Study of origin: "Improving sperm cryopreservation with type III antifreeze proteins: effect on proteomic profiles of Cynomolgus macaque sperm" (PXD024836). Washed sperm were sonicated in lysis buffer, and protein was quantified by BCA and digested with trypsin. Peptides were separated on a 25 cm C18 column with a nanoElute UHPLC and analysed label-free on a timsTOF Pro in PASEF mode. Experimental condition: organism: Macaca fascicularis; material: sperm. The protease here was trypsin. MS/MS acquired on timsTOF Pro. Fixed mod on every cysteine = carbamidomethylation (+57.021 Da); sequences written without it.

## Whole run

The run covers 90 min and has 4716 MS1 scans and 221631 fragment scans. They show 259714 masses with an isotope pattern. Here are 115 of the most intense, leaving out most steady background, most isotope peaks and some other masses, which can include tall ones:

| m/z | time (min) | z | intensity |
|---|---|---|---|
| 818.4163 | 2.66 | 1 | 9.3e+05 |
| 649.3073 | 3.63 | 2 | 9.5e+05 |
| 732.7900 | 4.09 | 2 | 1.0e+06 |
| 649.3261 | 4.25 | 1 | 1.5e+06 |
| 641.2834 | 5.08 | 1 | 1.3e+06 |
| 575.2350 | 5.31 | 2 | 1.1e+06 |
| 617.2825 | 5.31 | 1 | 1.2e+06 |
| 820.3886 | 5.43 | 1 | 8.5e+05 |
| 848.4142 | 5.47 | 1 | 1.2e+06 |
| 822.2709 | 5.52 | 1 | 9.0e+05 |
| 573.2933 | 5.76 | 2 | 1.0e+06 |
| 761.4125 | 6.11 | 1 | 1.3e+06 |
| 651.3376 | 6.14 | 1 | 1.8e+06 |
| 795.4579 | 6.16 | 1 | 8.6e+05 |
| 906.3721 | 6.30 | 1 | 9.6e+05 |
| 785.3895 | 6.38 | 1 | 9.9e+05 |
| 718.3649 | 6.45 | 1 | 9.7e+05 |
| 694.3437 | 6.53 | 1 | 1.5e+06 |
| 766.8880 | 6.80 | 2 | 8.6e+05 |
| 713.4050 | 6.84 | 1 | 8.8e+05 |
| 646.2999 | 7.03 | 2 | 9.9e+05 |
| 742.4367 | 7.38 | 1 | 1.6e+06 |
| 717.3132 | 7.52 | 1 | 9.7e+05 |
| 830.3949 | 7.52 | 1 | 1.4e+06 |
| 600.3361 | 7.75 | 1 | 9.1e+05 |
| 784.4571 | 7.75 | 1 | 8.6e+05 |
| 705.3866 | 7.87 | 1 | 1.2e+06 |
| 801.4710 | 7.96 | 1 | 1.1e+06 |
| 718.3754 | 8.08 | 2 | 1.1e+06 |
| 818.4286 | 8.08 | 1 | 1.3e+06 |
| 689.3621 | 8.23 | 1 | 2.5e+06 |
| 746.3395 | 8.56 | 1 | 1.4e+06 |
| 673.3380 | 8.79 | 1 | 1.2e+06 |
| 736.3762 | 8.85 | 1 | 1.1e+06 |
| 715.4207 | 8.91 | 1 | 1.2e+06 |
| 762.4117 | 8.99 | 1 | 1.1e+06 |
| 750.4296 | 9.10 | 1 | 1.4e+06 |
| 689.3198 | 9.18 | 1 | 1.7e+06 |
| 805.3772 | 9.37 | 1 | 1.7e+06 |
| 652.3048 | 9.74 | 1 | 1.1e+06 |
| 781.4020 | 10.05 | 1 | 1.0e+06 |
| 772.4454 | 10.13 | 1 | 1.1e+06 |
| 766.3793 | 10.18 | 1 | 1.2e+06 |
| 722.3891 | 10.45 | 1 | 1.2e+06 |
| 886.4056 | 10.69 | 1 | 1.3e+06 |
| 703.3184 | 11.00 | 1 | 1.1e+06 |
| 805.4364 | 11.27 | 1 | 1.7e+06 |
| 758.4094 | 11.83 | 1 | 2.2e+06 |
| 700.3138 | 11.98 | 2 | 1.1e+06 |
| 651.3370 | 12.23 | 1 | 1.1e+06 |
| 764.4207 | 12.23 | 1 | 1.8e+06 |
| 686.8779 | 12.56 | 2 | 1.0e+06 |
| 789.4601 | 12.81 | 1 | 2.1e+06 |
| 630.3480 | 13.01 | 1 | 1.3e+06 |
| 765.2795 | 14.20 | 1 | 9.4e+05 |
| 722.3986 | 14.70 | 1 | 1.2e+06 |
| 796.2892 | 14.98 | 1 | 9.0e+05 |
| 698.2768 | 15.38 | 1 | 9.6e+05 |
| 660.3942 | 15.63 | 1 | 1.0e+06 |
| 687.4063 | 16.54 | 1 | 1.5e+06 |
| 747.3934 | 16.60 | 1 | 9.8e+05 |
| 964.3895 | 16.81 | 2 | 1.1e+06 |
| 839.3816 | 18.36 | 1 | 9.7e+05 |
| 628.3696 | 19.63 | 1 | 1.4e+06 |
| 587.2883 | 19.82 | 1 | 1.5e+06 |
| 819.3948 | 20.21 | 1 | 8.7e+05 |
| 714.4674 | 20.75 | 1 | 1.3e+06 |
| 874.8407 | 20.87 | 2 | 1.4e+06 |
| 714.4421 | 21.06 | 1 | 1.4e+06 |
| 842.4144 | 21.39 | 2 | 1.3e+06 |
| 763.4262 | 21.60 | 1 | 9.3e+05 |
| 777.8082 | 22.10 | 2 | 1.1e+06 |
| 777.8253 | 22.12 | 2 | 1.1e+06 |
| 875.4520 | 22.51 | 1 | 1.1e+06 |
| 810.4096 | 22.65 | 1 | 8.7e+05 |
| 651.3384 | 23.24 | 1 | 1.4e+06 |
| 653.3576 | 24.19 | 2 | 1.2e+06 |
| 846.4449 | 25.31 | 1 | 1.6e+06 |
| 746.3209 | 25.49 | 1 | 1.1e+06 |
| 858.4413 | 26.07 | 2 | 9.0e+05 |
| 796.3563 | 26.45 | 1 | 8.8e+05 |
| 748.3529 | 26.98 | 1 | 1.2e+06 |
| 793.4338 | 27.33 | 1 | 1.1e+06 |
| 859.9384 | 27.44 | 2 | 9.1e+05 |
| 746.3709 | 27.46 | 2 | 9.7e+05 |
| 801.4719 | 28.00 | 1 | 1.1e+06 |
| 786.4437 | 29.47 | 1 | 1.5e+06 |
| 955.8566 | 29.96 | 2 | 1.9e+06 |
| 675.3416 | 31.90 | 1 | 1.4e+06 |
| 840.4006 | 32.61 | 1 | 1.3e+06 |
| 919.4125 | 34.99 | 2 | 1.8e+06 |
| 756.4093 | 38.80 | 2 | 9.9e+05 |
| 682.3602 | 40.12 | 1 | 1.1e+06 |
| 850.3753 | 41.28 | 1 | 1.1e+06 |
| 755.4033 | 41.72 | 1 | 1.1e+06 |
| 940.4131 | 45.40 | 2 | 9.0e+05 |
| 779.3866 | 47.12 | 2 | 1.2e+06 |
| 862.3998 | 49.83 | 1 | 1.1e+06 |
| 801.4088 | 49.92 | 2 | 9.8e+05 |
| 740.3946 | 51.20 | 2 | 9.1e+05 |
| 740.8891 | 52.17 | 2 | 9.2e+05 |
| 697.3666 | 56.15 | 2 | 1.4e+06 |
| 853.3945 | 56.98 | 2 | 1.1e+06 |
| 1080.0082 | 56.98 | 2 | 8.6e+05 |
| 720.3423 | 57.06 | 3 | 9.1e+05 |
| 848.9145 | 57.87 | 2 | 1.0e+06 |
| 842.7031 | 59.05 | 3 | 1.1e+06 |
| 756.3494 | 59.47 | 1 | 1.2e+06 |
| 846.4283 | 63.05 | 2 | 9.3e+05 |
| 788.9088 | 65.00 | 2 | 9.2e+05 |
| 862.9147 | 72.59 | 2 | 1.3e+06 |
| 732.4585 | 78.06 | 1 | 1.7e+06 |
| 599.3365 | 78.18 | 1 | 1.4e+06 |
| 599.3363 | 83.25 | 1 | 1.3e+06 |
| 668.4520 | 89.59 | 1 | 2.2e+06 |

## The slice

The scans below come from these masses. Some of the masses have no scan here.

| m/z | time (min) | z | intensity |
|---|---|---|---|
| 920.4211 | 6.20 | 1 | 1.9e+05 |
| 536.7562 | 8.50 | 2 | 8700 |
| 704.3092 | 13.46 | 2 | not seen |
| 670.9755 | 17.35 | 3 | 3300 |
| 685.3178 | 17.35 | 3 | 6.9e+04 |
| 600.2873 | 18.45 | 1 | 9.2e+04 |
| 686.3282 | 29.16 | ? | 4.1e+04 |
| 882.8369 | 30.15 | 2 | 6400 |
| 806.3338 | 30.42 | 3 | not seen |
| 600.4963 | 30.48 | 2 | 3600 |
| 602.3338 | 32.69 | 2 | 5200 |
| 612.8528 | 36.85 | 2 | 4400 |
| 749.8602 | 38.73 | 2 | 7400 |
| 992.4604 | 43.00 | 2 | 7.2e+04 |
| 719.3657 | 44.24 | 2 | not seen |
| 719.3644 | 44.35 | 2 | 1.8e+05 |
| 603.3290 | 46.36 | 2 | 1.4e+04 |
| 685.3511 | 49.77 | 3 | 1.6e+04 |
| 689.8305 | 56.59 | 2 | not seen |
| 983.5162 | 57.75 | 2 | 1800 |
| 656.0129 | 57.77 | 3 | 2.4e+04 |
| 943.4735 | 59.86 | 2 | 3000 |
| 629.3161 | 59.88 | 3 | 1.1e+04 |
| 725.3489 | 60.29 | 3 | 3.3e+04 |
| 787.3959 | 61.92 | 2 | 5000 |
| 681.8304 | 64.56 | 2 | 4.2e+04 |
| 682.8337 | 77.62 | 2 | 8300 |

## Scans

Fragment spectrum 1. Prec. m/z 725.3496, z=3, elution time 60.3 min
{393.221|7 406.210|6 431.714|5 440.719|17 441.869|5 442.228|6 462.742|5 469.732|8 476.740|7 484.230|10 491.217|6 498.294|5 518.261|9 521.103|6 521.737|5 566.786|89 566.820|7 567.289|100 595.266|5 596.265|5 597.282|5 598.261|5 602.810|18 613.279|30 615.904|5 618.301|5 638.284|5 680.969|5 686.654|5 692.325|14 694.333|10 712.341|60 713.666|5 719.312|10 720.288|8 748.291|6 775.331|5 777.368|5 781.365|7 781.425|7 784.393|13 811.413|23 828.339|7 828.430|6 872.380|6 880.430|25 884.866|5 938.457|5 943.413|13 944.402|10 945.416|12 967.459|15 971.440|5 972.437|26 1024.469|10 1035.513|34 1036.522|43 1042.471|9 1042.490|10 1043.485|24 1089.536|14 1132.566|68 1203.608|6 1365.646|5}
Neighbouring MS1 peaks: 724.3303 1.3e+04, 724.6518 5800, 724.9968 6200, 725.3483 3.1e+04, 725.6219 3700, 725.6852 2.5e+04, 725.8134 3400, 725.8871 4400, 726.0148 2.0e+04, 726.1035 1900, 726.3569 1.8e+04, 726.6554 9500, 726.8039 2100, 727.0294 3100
Labelled peaks:
ion	m/z
y3	393.221
y6	784.393
y8	938.457
y8^2	469.732
y9	1035.513
y9^2	518.261
y10	1132.566
y10^2	566.786
y11	1203.608
y19^3	692.325
b5	484.230
b6	613.279
b7	712.341
b8	811.413
b9	971.440
b10	1042.490
y4-NH3	491.217
y17-NH3^2	945.416
b6-H2O	595.266
b7-H2O	694.333
b10-H2O	1024.469
y10^2 iso1	567.289
y9 iso1	1036.522
Ranked matches:
- VPADTEVVCAPPT(-18.01)AYIDFAR (confidence 40%)

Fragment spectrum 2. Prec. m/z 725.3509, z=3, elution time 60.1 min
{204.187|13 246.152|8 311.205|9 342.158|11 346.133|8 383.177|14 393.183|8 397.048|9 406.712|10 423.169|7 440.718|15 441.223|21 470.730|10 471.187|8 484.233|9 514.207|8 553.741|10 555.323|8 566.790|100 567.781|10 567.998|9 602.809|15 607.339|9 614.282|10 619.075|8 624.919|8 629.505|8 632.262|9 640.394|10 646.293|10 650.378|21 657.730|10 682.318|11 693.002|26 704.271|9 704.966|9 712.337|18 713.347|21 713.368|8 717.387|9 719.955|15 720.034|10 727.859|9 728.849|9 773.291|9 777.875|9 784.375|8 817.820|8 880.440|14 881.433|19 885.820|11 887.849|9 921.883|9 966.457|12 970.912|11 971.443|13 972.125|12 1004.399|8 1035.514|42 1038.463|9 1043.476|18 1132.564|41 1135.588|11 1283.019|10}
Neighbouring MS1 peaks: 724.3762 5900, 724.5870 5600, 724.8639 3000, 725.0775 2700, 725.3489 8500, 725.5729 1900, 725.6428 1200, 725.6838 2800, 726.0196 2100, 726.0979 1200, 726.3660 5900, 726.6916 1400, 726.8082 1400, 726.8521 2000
Labelled peaks:
ion	m/z
y2	246.152
y9	1035.514
y10	1132.564
y10^2	566.790
y12^2	682.318
b5	484.233
b7	712.337
b9	971.443
int. PADTE	514.207
Ranked matches:
- VPADTEVVCAPPT(-18.01)AYIDFAR (confidence 35%)
- VPADTEVVCAPPTAYID(-18.01)FAR (confidence 5%)
Same sequence; the site is what is uncertain.

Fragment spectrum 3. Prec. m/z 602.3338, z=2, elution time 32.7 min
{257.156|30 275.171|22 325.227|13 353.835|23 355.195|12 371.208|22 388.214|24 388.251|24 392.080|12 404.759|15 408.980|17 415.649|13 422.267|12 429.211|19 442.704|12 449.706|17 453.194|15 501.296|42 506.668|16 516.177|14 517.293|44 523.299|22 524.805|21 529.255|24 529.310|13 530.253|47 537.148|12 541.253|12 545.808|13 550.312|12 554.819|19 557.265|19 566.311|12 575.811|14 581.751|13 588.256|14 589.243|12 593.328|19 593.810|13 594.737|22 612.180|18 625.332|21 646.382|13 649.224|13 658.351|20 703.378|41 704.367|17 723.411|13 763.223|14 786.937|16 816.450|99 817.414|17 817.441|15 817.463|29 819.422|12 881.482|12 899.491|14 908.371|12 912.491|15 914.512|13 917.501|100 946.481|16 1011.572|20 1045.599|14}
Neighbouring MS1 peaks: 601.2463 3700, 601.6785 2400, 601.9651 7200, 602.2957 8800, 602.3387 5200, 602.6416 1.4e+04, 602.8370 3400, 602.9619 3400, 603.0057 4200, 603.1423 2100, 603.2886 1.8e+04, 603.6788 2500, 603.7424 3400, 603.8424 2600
Labelled peaks:
ion	m/z
y2	275.171
y3	388.251
y4	517.293
y5	703.378
y6	816.450
y7	917.501
y8	1045.599
y8^2	523.299
b4	388.214
b5	501.296
y2-H2O	257.156
y7-H2O	899.491
y9-NH3^2	550.312
parent-H2O^2	593.328
int. LWE	429.211
int. KTLW	529.310
int. TLWE	530.253
int. WEIQ	557.265
Ranked matches:
- SAKTLWEIQK (confidence 99%)

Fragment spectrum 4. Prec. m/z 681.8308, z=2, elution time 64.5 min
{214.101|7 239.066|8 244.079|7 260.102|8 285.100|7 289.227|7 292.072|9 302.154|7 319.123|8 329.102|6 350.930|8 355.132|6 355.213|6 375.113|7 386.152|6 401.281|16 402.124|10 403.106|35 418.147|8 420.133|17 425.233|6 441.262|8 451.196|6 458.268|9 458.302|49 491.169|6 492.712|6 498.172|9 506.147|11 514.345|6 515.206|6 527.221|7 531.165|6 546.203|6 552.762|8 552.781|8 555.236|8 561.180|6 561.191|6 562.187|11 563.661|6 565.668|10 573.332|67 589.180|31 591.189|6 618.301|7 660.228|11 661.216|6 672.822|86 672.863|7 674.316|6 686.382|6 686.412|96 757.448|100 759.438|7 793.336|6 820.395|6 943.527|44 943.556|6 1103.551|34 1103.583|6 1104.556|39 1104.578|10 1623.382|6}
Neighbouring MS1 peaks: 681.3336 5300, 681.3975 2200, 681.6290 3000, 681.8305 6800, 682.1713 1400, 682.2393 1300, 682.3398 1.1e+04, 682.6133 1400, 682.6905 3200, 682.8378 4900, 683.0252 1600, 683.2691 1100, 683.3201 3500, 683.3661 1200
Labelled peaks:
ion	m/z
y3	401.281
y4	458.302
y5	573.332
y6	686.412
y7	757.448
y8	943.527
y9	1103.551
b2	260.102
b3	420.133
b3-H2O	402.124
b3-NH3	403.106
b4-NH3	589.180
b5-NH3	660.228
parent-H2O^2	672.822
int. MC	292.072
int. CWA	418.147
y9 iso1	1104.556
Ranked matches:
- QMCWALDGLLR (confidence 99%)

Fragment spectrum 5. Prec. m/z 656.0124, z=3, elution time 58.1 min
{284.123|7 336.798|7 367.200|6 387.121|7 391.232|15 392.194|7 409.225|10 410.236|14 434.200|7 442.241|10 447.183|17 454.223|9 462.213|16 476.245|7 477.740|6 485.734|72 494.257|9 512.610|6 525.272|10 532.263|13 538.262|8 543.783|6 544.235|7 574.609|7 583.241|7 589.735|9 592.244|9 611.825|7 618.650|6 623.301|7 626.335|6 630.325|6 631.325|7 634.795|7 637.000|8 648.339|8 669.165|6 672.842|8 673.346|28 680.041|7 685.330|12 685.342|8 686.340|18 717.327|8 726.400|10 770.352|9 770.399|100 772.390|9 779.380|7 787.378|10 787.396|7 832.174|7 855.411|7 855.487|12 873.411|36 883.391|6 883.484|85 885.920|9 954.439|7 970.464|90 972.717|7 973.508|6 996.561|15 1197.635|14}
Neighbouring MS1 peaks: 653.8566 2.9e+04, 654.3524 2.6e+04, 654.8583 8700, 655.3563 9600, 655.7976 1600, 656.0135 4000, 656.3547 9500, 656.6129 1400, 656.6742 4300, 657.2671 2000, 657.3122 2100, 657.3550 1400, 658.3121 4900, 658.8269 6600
Labelled peaks:
ion	m/z
y3	409.225
y4	538.262
y5	685.342
y7	873.411
y8	970.464
y8^2	485.734
b5	494.257
b7	770.399
b8	883.484
b9	996.561
y3-NH3	392.194
y7-H2O	855.411
b5-H2O	476.245
a8	855.487
int. PGE	284.123
int. PGEY	447.183
int. PPGEY	544.235
int. PGEYII	673.346
Ranked matches:
- LPPGEYIIIPSTFEPHR (confidence 90%)

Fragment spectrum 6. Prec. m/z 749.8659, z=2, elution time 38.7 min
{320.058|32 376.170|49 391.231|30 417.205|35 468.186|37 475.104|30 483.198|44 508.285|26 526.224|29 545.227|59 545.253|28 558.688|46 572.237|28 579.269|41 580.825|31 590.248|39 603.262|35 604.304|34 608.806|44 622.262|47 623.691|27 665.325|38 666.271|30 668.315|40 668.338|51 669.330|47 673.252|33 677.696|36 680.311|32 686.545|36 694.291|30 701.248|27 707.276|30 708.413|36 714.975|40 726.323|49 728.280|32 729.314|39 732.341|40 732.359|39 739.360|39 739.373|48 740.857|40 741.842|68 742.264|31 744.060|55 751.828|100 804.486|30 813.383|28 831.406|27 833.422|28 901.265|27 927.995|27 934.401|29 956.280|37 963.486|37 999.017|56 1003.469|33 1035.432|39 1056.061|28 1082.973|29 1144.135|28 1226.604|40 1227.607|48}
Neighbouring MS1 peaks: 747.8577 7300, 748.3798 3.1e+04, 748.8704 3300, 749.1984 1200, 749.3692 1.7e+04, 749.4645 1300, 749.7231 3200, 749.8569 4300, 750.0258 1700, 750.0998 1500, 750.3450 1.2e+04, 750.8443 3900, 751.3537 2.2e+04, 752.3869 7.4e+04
Labelled peaks:
ion	m/z
y3	391.231
y6	668.338
y7	739.373
b8	831.406
y12-H2O^2	604.304
b8-H2O	813.383
parent-H2O^2	740.857
Ranked matches:
- CLTQSGIAGGYKPF (confidence 45%)

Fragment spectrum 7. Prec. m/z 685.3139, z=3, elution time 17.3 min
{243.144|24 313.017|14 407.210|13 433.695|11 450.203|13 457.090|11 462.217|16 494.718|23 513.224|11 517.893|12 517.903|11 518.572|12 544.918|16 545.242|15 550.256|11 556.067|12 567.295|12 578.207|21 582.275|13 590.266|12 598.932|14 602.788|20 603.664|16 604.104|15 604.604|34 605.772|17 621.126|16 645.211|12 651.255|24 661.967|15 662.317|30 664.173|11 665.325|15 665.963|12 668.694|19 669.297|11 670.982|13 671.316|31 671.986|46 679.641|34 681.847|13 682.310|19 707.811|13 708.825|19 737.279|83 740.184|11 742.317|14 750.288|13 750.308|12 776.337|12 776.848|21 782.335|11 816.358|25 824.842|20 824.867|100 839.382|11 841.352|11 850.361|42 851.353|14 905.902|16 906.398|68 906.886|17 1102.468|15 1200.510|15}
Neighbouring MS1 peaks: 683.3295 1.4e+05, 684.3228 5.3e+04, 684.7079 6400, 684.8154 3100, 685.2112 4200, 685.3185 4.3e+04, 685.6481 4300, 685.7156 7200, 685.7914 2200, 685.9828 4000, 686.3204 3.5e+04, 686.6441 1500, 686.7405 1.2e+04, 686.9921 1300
Labelled peaks:
ion	m/z
y6	737.279
y7	850.361
y12^2	707.811
y13^2	776.337
y14^2	824.867
y15^2	906.398
y15^3	604.604
b2	243.144
b10^2	602.788
y14-NH3^2	816.358
parent-NH3^3	679.641
int. PHDVVN	662.317
Ranked matches:
- AK(+43.01)YPHDVVNHLSCDEAR (confidence 35%)

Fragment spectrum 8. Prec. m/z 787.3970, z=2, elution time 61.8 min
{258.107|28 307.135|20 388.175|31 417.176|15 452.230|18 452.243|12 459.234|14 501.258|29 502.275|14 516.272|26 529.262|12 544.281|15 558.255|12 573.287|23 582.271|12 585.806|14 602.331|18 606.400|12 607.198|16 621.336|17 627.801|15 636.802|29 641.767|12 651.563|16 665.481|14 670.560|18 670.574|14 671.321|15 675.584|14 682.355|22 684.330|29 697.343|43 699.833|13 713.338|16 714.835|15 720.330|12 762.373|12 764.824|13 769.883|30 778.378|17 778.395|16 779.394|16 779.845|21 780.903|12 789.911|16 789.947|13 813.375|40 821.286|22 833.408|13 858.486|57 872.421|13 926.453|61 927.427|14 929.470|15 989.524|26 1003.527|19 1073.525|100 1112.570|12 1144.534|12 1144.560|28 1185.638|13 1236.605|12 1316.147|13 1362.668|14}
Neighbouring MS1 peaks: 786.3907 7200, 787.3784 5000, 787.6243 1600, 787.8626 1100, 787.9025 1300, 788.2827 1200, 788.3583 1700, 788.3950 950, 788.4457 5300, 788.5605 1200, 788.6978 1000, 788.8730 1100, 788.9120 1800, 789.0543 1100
Labelled peaks:
ion	m/z
y4	452.243
y6	684.330
y7	813.375
y8	926.453
y9	1073.525
y10	1144.560
y11^2	636.802
b5	501.258
y11-H2O^2	627.801
y12-H2O^2	671.321
parent-H2O^2	778.395
int. TSQA	388.175
Ranked matches:
- LTSQAFIETMFASK (confidence 90%)

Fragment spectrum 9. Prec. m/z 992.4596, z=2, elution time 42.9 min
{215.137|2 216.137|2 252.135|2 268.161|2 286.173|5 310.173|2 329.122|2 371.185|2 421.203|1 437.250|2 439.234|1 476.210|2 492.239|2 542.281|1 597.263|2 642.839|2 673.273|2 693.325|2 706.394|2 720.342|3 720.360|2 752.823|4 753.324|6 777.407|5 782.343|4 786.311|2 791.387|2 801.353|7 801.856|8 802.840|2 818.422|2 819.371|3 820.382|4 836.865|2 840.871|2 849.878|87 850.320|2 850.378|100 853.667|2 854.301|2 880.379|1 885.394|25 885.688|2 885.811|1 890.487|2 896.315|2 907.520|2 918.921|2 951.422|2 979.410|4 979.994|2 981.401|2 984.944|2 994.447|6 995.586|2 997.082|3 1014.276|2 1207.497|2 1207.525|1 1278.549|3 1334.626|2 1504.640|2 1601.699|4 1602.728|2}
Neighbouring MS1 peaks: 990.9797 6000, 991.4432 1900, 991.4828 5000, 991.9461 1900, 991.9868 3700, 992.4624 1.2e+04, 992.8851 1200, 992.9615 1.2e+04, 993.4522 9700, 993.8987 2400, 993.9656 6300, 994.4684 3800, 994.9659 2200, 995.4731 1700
Labelled peaks:
ion	m/z
y7	819.371
y8	979.410
y10	1207.525
y11	1278.549
y13	1504.640
y13^2	752.823
y14	1601.699
y14^2	801.353
y15^2	849.878
y16^2	885.394
b2	215.137
b3	286.173
b8	777.407
b9	890.487
y15-H2O^2	840.871
b3-H2O	268.161
int. CPA	329.122
int. PPPE	421.203
int. PPPEA	492.239
int. PACCLA	673.273
y13^2 iso1	753.324
y14^2 iso1	801.856
y15^2 iso1	850.378
Ranked matches:
- TLAPPPEALDCPACCLAK (confidence 99%)

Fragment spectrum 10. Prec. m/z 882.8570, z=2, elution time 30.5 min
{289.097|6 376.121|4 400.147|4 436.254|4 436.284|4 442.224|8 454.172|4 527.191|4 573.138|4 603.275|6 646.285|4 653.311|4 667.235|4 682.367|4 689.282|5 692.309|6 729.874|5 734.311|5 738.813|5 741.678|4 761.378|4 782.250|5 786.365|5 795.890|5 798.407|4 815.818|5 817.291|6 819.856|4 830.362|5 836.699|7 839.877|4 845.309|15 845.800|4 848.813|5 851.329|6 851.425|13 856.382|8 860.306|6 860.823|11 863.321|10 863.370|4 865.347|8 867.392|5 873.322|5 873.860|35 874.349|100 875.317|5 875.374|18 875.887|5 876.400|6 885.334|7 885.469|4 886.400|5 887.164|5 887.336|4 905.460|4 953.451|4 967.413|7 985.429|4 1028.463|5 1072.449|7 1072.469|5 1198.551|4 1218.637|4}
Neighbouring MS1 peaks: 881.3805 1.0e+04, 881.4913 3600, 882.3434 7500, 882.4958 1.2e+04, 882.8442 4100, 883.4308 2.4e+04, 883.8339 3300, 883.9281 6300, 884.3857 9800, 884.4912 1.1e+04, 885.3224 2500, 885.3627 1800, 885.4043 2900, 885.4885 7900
Labelled peaks:
ion	m/z
y7	856.382
y8	985.429
y9	1072.469
y13^2	738.813
b2	289.097
b3	376.121
y8-H2O	967.413
parent-H2O^2	873.860
parent-NH3^2	874.349
Ranked matches:
- QCSVSMSEHEANTER (confidence 40%)

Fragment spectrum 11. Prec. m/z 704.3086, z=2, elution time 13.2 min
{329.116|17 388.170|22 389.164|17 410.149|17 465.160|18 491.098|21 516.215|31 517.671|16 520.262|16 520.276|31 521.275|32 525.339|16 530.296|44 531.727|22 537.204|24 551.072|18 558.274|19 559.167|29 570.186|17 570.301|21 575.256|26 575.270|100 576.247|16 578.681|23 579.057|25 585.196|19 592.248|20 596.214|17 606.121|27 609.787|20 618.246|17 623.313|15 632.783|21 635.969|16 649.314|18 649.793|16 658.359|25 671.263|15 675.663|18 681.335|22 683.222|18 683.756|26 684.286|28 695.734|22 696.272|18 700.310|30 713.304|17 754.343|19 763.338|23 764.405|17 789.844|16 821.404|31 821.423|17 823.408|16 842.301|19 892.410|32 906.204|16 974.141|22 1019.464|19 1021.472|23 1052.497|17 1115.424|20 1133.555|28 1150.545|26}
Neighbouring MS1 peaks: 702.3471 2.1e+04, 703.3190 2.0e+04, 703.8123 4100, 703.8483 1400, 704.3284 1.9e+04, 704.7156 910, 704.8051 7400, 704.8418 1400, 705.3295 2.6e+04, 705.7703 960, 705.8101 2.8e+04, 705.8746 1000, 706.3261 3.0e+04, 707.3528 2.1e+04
Labelled peaks: none made
Ranked matches: not identified

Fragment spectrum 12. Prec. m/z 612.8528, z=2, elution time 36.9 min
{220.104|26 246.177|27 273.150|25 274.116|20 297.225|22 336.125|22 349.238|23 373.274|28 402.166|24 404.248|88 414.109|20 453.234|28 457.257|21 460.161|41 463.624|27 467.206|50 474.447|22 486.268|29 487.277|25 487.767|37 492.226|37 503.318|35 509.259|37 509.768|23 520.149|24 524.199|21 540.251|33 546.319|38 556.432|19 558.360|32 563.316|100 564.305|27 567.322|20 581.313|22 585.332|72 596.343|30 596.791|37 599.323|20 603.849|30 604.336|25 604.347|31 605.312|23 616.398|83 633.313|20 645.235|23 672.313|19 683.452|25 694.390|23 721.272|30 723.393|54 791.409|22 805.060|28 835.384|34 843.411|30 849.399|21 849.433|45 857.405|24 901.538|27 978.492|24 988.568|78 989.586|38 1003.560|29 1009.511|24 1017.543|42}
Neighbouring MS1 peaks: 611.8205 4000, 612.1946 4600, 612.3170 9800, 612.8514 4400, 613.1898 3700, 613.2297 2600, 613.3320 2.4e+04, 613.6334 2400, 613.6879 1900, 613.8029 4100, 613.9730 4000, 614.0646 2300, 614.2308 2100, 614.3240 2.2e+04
Labelled peaks:
ion	m/z
y4	404.248
y5	503.318
y6	616.398
y8	901.538
y9	988.568
y10^2	563.316
y3-H2O	273.150
y7-H2O^2	349.238
y9-NH3^2	486.268
b4-H2O	492.226
b9-H2O	1003.560
parent-H2O^2	603.849
parent-NH3^2	604.347
Ranked matches:
- VHSWVLVLSGK (confidence 99%)

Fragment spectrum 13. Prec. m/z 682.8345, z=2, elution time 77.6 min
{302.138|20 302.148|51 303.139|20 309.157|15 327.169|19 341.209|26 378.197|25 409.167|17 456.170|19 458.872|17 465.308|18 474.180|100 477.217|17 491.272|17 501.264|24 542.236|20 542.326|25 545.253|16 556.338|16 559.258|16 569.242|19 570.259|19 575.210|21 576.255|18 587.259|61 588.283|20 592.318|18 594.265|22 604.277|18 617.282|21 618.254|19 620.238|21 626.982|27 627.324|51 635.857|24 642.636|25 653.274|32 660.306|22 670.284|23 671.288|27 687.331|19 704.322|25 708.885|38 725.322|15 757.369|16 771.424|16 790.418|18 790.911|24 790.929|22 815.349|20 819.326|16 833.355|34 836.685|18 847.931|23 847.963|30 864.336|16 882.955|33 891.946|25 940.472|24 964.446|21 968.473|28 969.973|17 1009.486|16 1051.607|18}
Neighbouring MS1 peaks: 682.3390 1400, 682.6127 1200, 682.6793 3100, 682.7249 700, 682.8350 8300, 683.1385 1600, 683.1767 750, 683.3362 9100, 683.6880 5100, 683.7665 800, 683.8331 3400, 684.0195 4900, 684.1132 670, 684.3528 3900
Labelled peaks:
ion	m/z
y2	302.148
b4	474.180
b5	587.259
b8	964.446
b4-H2O	456.170
b6-NH3	671.288
b7-H2O	833.355
Ranked matches:
- QESEITYLVPW (confidence 50%)

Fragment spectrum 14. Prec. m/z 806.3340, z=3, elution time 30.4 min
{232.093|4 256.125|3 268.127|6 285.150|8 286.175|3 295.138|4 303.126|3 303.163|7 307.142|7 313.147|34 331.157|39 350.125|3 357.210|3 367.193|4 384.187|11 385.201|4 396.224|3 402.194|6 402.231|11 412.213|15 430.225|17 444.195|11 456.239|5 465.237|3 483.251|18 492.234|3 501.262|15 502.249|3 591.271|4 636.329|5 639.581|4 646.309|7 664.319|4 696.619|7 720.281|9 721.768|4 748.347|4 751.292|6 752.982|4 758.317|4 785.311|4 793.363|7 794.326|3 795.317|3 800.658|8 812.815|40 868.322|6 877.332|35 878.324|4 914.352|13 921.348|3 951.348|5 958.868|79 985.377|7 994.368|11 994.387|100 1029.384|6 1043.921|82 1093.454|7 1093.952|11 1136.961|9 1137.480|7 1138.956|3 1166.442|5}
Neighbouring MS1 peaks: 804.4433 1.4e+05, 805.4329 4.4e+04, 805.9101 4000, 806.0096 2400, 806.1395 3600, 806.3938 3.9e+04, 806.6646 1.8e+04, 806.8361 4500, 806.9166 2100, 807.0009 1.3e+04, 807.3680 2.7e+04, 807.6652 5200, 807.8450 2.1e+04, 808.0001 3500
Labelled peaks:
ion	m/z
y2	307.142
y3	444.195
y4	591.271
y5	751.292
y6	914.352
y7	1029.384
y8	1166.442
y10^2	720.281
y12^2	812.815
y13^2	877.332
y14^2	958.868
y15^2	994.387
y16^2	1043.921
y17^2	1093.454
y18^2	1136.961
y18^3	758.317
b3	232.093
b4	331.157
b5	430.225
b6	501.262
b7	664.319
b8	793.363
y13-H2O^2	868.322
y15-H2O^2	985.377
b4-H2O	313.147
b5-H2O	412.213
b6-H2O	483.251
b7-H2O	646.309
a4	303.163
a5	402.231
a7	636.329
parent-NH3^3	800.658
int. SVV	286.175
int. SVVA	357.210
y17^2 iso1	1093.952
Ranked matches:
- GSSVVAYEGQSWHDYCFHCK (confidence 99%)

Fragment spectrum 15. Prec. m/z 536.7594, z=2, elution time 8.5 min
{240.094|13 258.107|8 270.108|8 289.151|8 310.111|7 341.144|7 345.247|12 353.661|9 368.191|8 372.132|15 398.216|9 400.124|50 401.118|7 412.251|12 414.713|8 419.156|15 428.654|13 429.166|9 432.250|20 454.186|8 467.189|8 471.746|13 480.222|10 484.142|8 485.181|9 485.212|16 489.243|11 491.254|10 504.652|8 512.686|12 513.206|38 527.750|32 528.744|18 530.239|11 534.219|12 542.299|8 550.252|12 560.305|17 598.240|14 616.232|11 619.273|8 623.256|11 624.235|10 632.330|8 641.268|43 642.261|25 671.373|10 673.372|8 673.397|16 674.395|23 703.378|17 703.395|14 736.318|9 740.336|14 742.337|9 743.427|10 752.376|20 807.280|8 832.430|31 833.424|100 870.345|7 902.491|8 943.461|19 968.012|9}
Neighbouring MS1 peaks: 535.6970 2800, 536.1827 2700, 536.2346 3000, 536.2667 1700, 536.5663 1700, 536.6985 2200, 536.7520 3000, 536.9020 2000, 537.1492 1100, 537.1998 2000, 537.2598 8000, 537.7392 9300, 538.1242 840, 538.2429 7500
Labelled peaks:
ion	m/z
y4	432.250
y5	560.305
y6	673.397
y7	833.424
b2	240.094
b3	400.124
b4	513.206
b5	641.268
b6	740.336
y5-H2O	542.299
b5-H2O	623.256
b5-NH3	624.235
a3	372.132
a4	485.212
parent-H2O^2	527.750
Ranked matches:
- QE(-18.01)CLQVTGR (confidence 90%)

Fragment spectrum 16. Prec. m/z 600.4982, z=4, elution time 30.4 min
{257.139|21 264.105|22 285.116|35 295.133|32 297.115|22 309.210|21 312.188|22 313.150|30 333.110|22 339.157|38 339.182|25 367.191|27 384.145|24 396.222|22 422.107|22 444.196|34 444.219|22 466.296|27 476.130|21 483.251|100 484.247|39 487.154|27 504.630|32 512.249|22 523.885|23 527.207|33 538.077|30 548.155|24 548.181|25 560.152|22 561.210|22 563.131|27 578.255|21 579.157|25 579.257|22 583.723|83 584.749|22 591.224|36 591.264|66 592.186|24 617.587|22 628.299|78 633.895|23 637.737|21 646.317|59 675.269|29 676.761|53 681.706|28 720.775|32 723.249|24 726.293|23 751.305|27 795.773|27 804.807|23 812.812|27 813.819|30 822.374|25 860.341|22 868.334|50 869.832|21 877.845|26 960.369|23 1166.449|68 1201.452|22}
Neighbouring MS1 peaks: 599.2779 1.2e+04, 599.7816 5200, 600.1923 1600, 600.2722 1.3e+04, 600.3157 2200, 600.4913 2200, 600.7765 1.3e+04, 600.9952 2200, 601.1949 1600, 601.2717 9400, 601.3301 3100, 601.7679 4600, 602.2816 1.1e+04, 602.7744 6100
Labelled peaks:
ion	m/z
y3	444.196
y4	591.264
y5	751.305
y8	1166.449
y8^2	583.723
y9^2	676.761
y12^2	812.812
b4	313.150
b6	483.251
b7	646.317
y13-H2O^2	868.334
b4-H2O	295.133
b7-H2O	628.299
Ranked matches:
- GS(-18.01)SVVAYEGQSWHDYCFHCK (confidence 15%)
- GSS(-18.01)VVAYEGQSWHDYCFHCK (confidence 15%)
- GSSVVAYE(-18.01)GQSWHDYCFHCK (confidence 5%)
Same sequence; the site is what is uncertain.

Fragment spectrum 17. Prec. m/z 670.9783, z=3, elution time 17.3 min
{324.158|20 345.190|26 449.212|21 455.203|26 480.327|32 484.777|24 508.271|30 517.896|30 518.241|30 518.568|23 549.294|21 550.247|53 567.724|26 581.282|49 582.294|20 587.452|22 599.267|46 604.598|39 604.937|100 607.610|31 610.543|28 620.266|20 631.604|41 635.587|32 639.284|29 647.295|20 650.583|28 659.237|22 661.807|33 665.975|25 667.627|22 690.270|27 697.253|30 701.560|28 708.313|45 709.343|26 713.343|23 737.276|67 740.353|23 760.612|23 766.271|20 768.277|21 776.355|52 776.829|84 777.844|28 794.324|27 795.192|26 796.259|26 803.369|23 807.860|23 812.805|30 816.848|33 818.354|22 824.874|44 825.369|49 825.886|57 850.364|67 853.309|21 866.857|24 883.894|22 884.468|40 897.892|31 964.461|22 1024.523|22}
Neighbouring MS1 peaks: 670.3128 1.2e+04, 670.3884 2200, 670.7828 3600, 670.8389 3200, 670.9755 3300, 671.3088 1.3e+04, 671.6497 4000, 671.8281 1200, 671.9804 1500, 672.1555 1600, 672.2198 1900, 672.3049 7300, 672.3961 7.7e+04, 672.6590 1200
Labelled peaks:
ion	m/z
y6	737.276
y7	850.364
y13^2	776.355
y14^2	824.874
y14^3	550.247
b9	1024.523
b10^2	581.282
y15-NH3^2	897.892
b3-H2O	345.190
y14^2 iso1	825.369
Ranked matches:
- AKYPHDVVNHLSCDEAR (confidence 90%)

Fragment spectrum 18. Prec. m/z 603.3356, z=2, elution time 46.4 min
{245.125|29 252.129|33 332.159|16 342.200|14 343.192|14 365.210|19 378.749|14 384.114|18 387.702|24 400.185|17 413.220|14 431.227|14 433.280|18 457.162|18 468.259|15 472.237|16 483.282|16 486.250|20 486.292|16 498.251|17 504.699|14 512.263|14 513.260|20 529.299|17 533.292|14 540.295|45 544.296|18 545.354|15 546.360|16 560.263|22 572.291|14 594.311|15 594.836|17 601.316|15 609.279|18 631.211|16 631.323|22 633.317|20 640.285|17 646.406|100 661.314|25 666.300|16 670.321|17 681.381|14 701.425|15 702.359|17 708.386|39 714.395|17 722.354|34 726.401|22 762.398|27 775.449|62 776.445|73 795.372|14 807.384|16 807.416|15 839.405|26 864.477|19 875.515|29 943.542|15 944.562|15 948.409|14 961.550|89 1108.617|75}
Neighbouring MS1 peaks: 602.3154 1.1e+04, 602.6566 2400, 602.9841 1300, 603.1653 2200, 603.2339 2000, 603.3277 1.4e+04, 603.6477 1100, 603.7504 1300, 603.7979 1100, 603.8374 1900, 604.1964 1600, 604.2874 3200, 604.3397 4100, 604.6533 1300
Labelled peaks:
ion	m/z
y5	545.354
y6	646.406
y7	775.449
y9	961.550
y10	1108.617
b2	245.125
b3	332.159
b4	431.227
b5	560.263
b6	661.314
y9-H2O	943.542
b4-H2O	413.220
a6	633.317
parent-NH3^2	594.836
Ranked matches:
- PFSVETLTLAK (confidence 85%)

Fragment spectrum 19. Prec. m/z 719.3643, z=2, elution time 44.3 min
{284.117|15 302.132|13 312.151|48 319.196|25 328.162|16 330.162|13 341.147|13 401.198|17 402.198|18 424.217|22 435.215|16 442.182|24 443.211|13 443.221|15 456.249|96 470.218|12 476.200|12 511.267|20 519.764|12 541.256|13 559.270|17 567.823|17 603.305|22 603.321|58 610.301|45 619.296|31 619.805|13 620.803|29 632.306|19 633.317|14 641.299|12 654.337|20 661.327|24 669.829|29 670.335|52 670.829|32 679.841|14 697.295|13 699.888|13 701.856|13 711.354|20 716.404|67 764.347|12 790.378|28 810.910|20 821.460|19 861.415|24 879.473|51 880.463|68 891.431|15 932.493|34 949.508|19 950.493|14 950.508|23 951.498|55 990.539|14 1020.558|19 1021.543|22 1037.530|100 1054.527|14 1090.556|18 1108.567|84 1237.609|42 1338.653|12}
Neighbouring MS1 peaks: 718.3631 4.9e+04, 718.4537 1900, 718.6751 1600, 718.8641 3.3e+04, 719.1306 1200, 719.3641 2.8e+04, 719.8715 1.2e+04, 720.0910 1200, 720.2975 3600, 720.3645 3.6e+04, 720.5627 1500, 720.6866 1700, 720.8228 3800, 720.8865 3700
Labelled peaks:
ion	m/z
y3	319.196
y4	456.249
y5	603.321
y6	716.404
y7	879.473
y8	950.508
y9	1037.530
y10	1108.567
y11	1237.609
y11^2	619.296
y12	1338.653
y12^2	669.829
b3	330.162
b4	401.198
b6	559.270
y8-H2O	932.493
y10-H2O	1090.556
y11-H2O^2	610.301
y12-NH3^2	661.327
b3-H2O	312.151
b5-H2O	470.218
b6-H2O	541.256
int. TEA	302.132
int. YLF	424.217
Ranked matches:
- VTEASAYLFHATK (confidence 99%)

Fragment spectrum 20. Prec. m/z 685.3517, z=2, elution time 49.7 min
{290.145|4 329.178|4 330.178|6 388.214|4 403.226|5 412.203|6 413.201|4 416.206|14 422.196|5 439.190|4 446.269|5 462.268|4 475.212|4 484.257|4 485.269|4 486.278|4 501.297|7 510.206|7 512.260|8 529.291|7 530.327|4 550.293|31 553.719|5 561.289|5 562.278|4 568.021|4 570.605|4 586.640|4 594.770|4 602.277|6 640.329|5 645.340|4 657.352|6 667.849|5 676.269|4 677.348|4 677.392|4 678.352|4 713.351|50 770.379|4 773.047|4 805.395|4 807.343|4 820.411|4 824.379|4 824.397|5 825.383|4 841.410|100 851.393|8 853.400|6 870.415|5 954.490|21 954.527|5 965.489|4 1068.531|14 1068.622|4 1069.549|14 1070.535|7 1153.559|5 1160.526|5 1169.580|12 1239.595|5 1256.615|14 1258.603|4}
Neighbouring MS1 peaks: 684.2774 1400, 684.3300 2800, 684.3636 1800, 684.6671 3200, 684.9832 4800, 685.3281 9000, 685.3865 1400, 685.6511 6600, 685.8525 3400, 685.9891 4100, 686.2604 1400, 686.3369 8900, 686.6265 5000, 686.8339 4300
Labelled peaks:
ion	m/z
y2	290.145
y3	403.226
y4	550.293
y5	713.351
y6	841.410
y7	954.490
y8	1068.531
y9	1169.580
y10	1256.615
b4	416.206
b5	529.291
b6	657.352
b7	820.411
y6-NH3	824.379
y6-H2O^2	412.203
y10-NH3	1239.595
b5-NH3	512.260
b6-NH3	640.329
a4	388.214
a5	501.297
int. TNI	329.178
int. QYF	439.190
y6-NH3 iso1	825.383
Ranked matches:
- ISTNIQYFLDR (confidence 99%)

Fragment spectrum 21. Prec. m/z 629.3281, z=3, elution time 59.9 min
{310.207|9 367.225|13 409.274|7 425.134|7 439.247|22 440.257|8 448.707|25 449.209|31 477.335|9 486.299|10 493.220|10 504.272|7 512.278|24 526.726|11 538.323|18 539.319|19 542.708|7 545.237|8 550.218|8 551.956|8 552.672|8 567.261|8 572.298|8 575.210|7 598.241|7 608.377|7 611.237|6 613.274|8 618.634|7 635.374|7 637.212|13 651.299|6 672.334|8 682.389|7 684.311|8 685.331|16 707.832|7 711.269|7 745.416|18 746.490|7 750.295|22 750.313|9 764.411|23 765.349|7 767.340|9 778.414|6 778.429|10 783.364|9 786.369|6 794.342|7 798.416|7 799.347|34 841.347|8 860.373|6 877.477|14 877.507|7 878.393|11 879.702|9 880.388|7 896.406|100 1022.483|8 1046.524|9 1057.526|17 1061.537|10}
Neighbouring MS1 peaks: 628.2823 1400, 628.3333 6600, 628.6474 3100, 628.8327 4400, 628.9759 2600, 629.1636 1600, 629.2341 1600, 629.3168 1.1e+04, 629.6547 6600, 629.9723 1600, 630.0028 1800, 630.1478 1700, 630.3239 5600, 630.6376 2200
Labelled peaks:
ion	m/z
y4	512.278
y7	799.347
y8	896.406
y8^2	448.707
b3	310.207
b4	409.274
b5	538.323
b6	635.374
b7	764.411
b8	877.507
y8-H2O	878.393
int. PDGDHD	637.212
Ranked matches:
- VPIVEPEILPDGDHDLK (confidence 98%)

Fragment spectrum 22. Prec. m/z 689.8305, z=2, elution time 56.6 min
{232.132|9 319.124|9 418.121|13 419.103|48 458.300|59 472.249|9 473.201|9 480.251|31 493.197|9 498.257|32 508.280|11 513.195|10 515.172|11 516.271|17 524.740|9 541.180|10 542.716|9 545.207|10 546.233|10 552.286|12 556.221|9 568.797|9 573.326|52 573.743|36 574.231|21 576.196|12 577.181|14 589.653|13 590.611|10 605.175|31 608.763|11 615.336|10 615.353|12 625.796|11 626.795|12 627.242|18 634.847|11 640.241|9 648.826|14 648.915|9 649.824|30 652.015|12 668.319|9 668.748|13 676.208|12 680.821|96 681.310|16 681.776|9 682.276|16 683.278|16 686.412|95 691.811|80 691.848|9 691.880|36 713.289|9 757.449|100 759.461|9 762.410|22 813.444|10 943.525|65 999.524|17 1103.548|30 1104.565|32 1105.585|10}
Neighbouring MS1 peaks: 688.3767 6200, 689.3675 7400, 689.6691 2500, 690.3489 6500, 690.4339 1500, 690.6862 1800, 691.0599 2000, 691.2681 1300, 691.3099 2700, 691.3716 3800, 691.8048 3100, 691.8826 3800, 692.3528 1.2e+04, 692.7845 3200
Relative to scan 4, this peptide measures about 16.00 Da heavier. Shared peaks include that scan's y4, y5, y6, y7, y8 and y9.
Labelled peaks:
ion	m/z
y4	458.300
y5	573.326
y6	686.412
y7	757.449
y8	943.525
y9	1103.548
y9^2	552.286
y10^2	625.796
b3-H2O	418.121
b3-NH3	419.103
b4-NH3	605.175
b5-NH3	676.208
parent-H2O^2	680.821
parent-NH3^2	681.310
Ranked matches:
- QM(+15.99)CWALDGLLR (confidence 99%)

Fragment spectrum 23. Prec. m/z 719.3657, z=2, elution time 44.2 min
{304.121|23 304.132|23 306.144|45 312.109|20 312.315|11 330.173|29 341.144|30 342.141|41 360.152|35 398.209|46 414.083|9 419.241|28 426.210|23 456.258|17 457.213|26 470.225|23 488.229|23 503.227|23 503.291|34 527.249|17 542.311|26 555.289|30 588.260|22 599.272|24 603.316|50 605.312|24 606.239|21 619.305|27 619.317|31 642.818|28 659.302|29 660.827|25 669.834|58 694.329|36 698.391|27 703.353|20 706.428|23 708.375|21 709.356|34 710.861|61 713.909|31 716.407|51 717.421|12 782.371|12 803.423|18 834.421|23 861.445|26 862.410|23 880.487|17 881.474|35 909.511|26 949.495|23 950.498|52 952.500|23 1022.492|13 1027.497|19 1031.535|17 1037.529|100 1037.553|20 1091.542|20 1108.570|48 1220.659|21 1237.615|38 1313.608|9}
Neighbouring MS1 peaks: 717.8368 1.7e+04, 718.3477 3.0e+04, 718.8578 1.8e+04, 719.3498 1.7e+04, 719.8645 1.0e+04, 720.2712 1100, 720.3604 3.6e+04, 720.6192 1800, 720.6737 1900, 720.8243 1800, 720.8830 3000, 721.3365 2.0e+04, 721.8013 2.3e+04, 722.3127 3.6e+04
The same precursor as scan 19 and at about the same time. The peaks in common include that scan's y4, y5, y6, y8, y9, y10, y11 and y12^2.
Labelled peaks:
ion	m/z
y4	456.258
y5	603.316
y6	716.407
y8	950.498
y9	1037.553
y10	1108.570
y11	1237.615
y11^2	619.317
y12^2	669.834
b5	488.229
y6-H2O	698.391
y7-H2O	861.445
y10-NH3	1091.542
y12-H2O^2	660.827
b5-H2O	470.225
parent-NH3^2	710.861
Ranked matches:
- VTEASAYLFHATK (confidence 99%)

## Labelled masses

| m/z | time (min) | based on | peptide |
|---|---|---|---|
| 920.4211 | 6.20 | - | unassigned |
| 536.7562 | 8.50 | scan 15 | QE(-18.01)CLQVTGR |
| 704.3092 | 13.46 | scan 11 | unassigned |
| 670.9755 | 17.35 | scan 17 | AKYPHDVVNHLSCDEAR |
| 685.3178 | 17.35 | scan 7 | AK(+43.01)YPHDVVNHLSCDEAR (only a guess) |
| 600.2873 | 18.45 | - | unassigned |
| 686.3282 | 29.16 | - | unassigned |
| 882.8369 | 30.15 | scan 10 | QCSVSMSEHEANTER (only a guess) |
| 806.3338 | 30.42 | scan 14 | GSSVVAYEGQSWHDYCFHCK |
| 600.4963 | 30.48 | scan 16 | GS(-18.01)SVVAYEGQSWHDYCFHCK (only a guess) |
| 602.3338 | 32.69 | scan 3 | SAKTLWEIQK |
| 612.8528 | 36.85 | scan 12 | VHSWVLVLSGK |
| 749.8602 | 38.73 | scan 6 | CLTQSGIAGGYKPF (only a guess) |
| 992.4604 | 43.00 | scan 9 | TLAPPPEALDCPACCLAK |
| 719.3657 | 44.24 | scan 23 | VTEASAYLFHATK |
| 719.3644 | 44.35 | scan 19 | VTEASAYLFHATK |
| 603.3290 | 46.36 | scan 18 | PFSVETLTLAK |
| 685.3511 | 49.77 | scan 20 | ISTNIQYFLDR |
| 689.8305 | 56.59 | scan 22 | QM(+15.99)CWALDGLLR |
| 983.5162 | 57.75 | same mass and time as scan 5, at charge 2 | LPPGEYIIIPSTFEPHR |
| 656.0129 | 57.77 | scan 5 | LPPGEYIIIPSTFEPHR |
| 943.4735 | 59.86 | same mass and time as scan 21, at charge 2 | VPIVEPEILPDGDHDLK |
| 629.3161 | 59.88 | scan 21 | VPIVEPEILPDGDHDLK |
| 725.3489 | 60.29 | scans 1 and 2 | VPADTEVVCAPPT(-18.01)AYIDFAR (only a guess) |
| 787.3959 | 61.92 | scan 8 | LTSQAFIETMFASK |
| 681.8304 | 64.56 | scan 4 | QMCWALDGLLR |
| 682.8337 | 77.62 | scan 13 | QESEITYLVPW (only a guess) |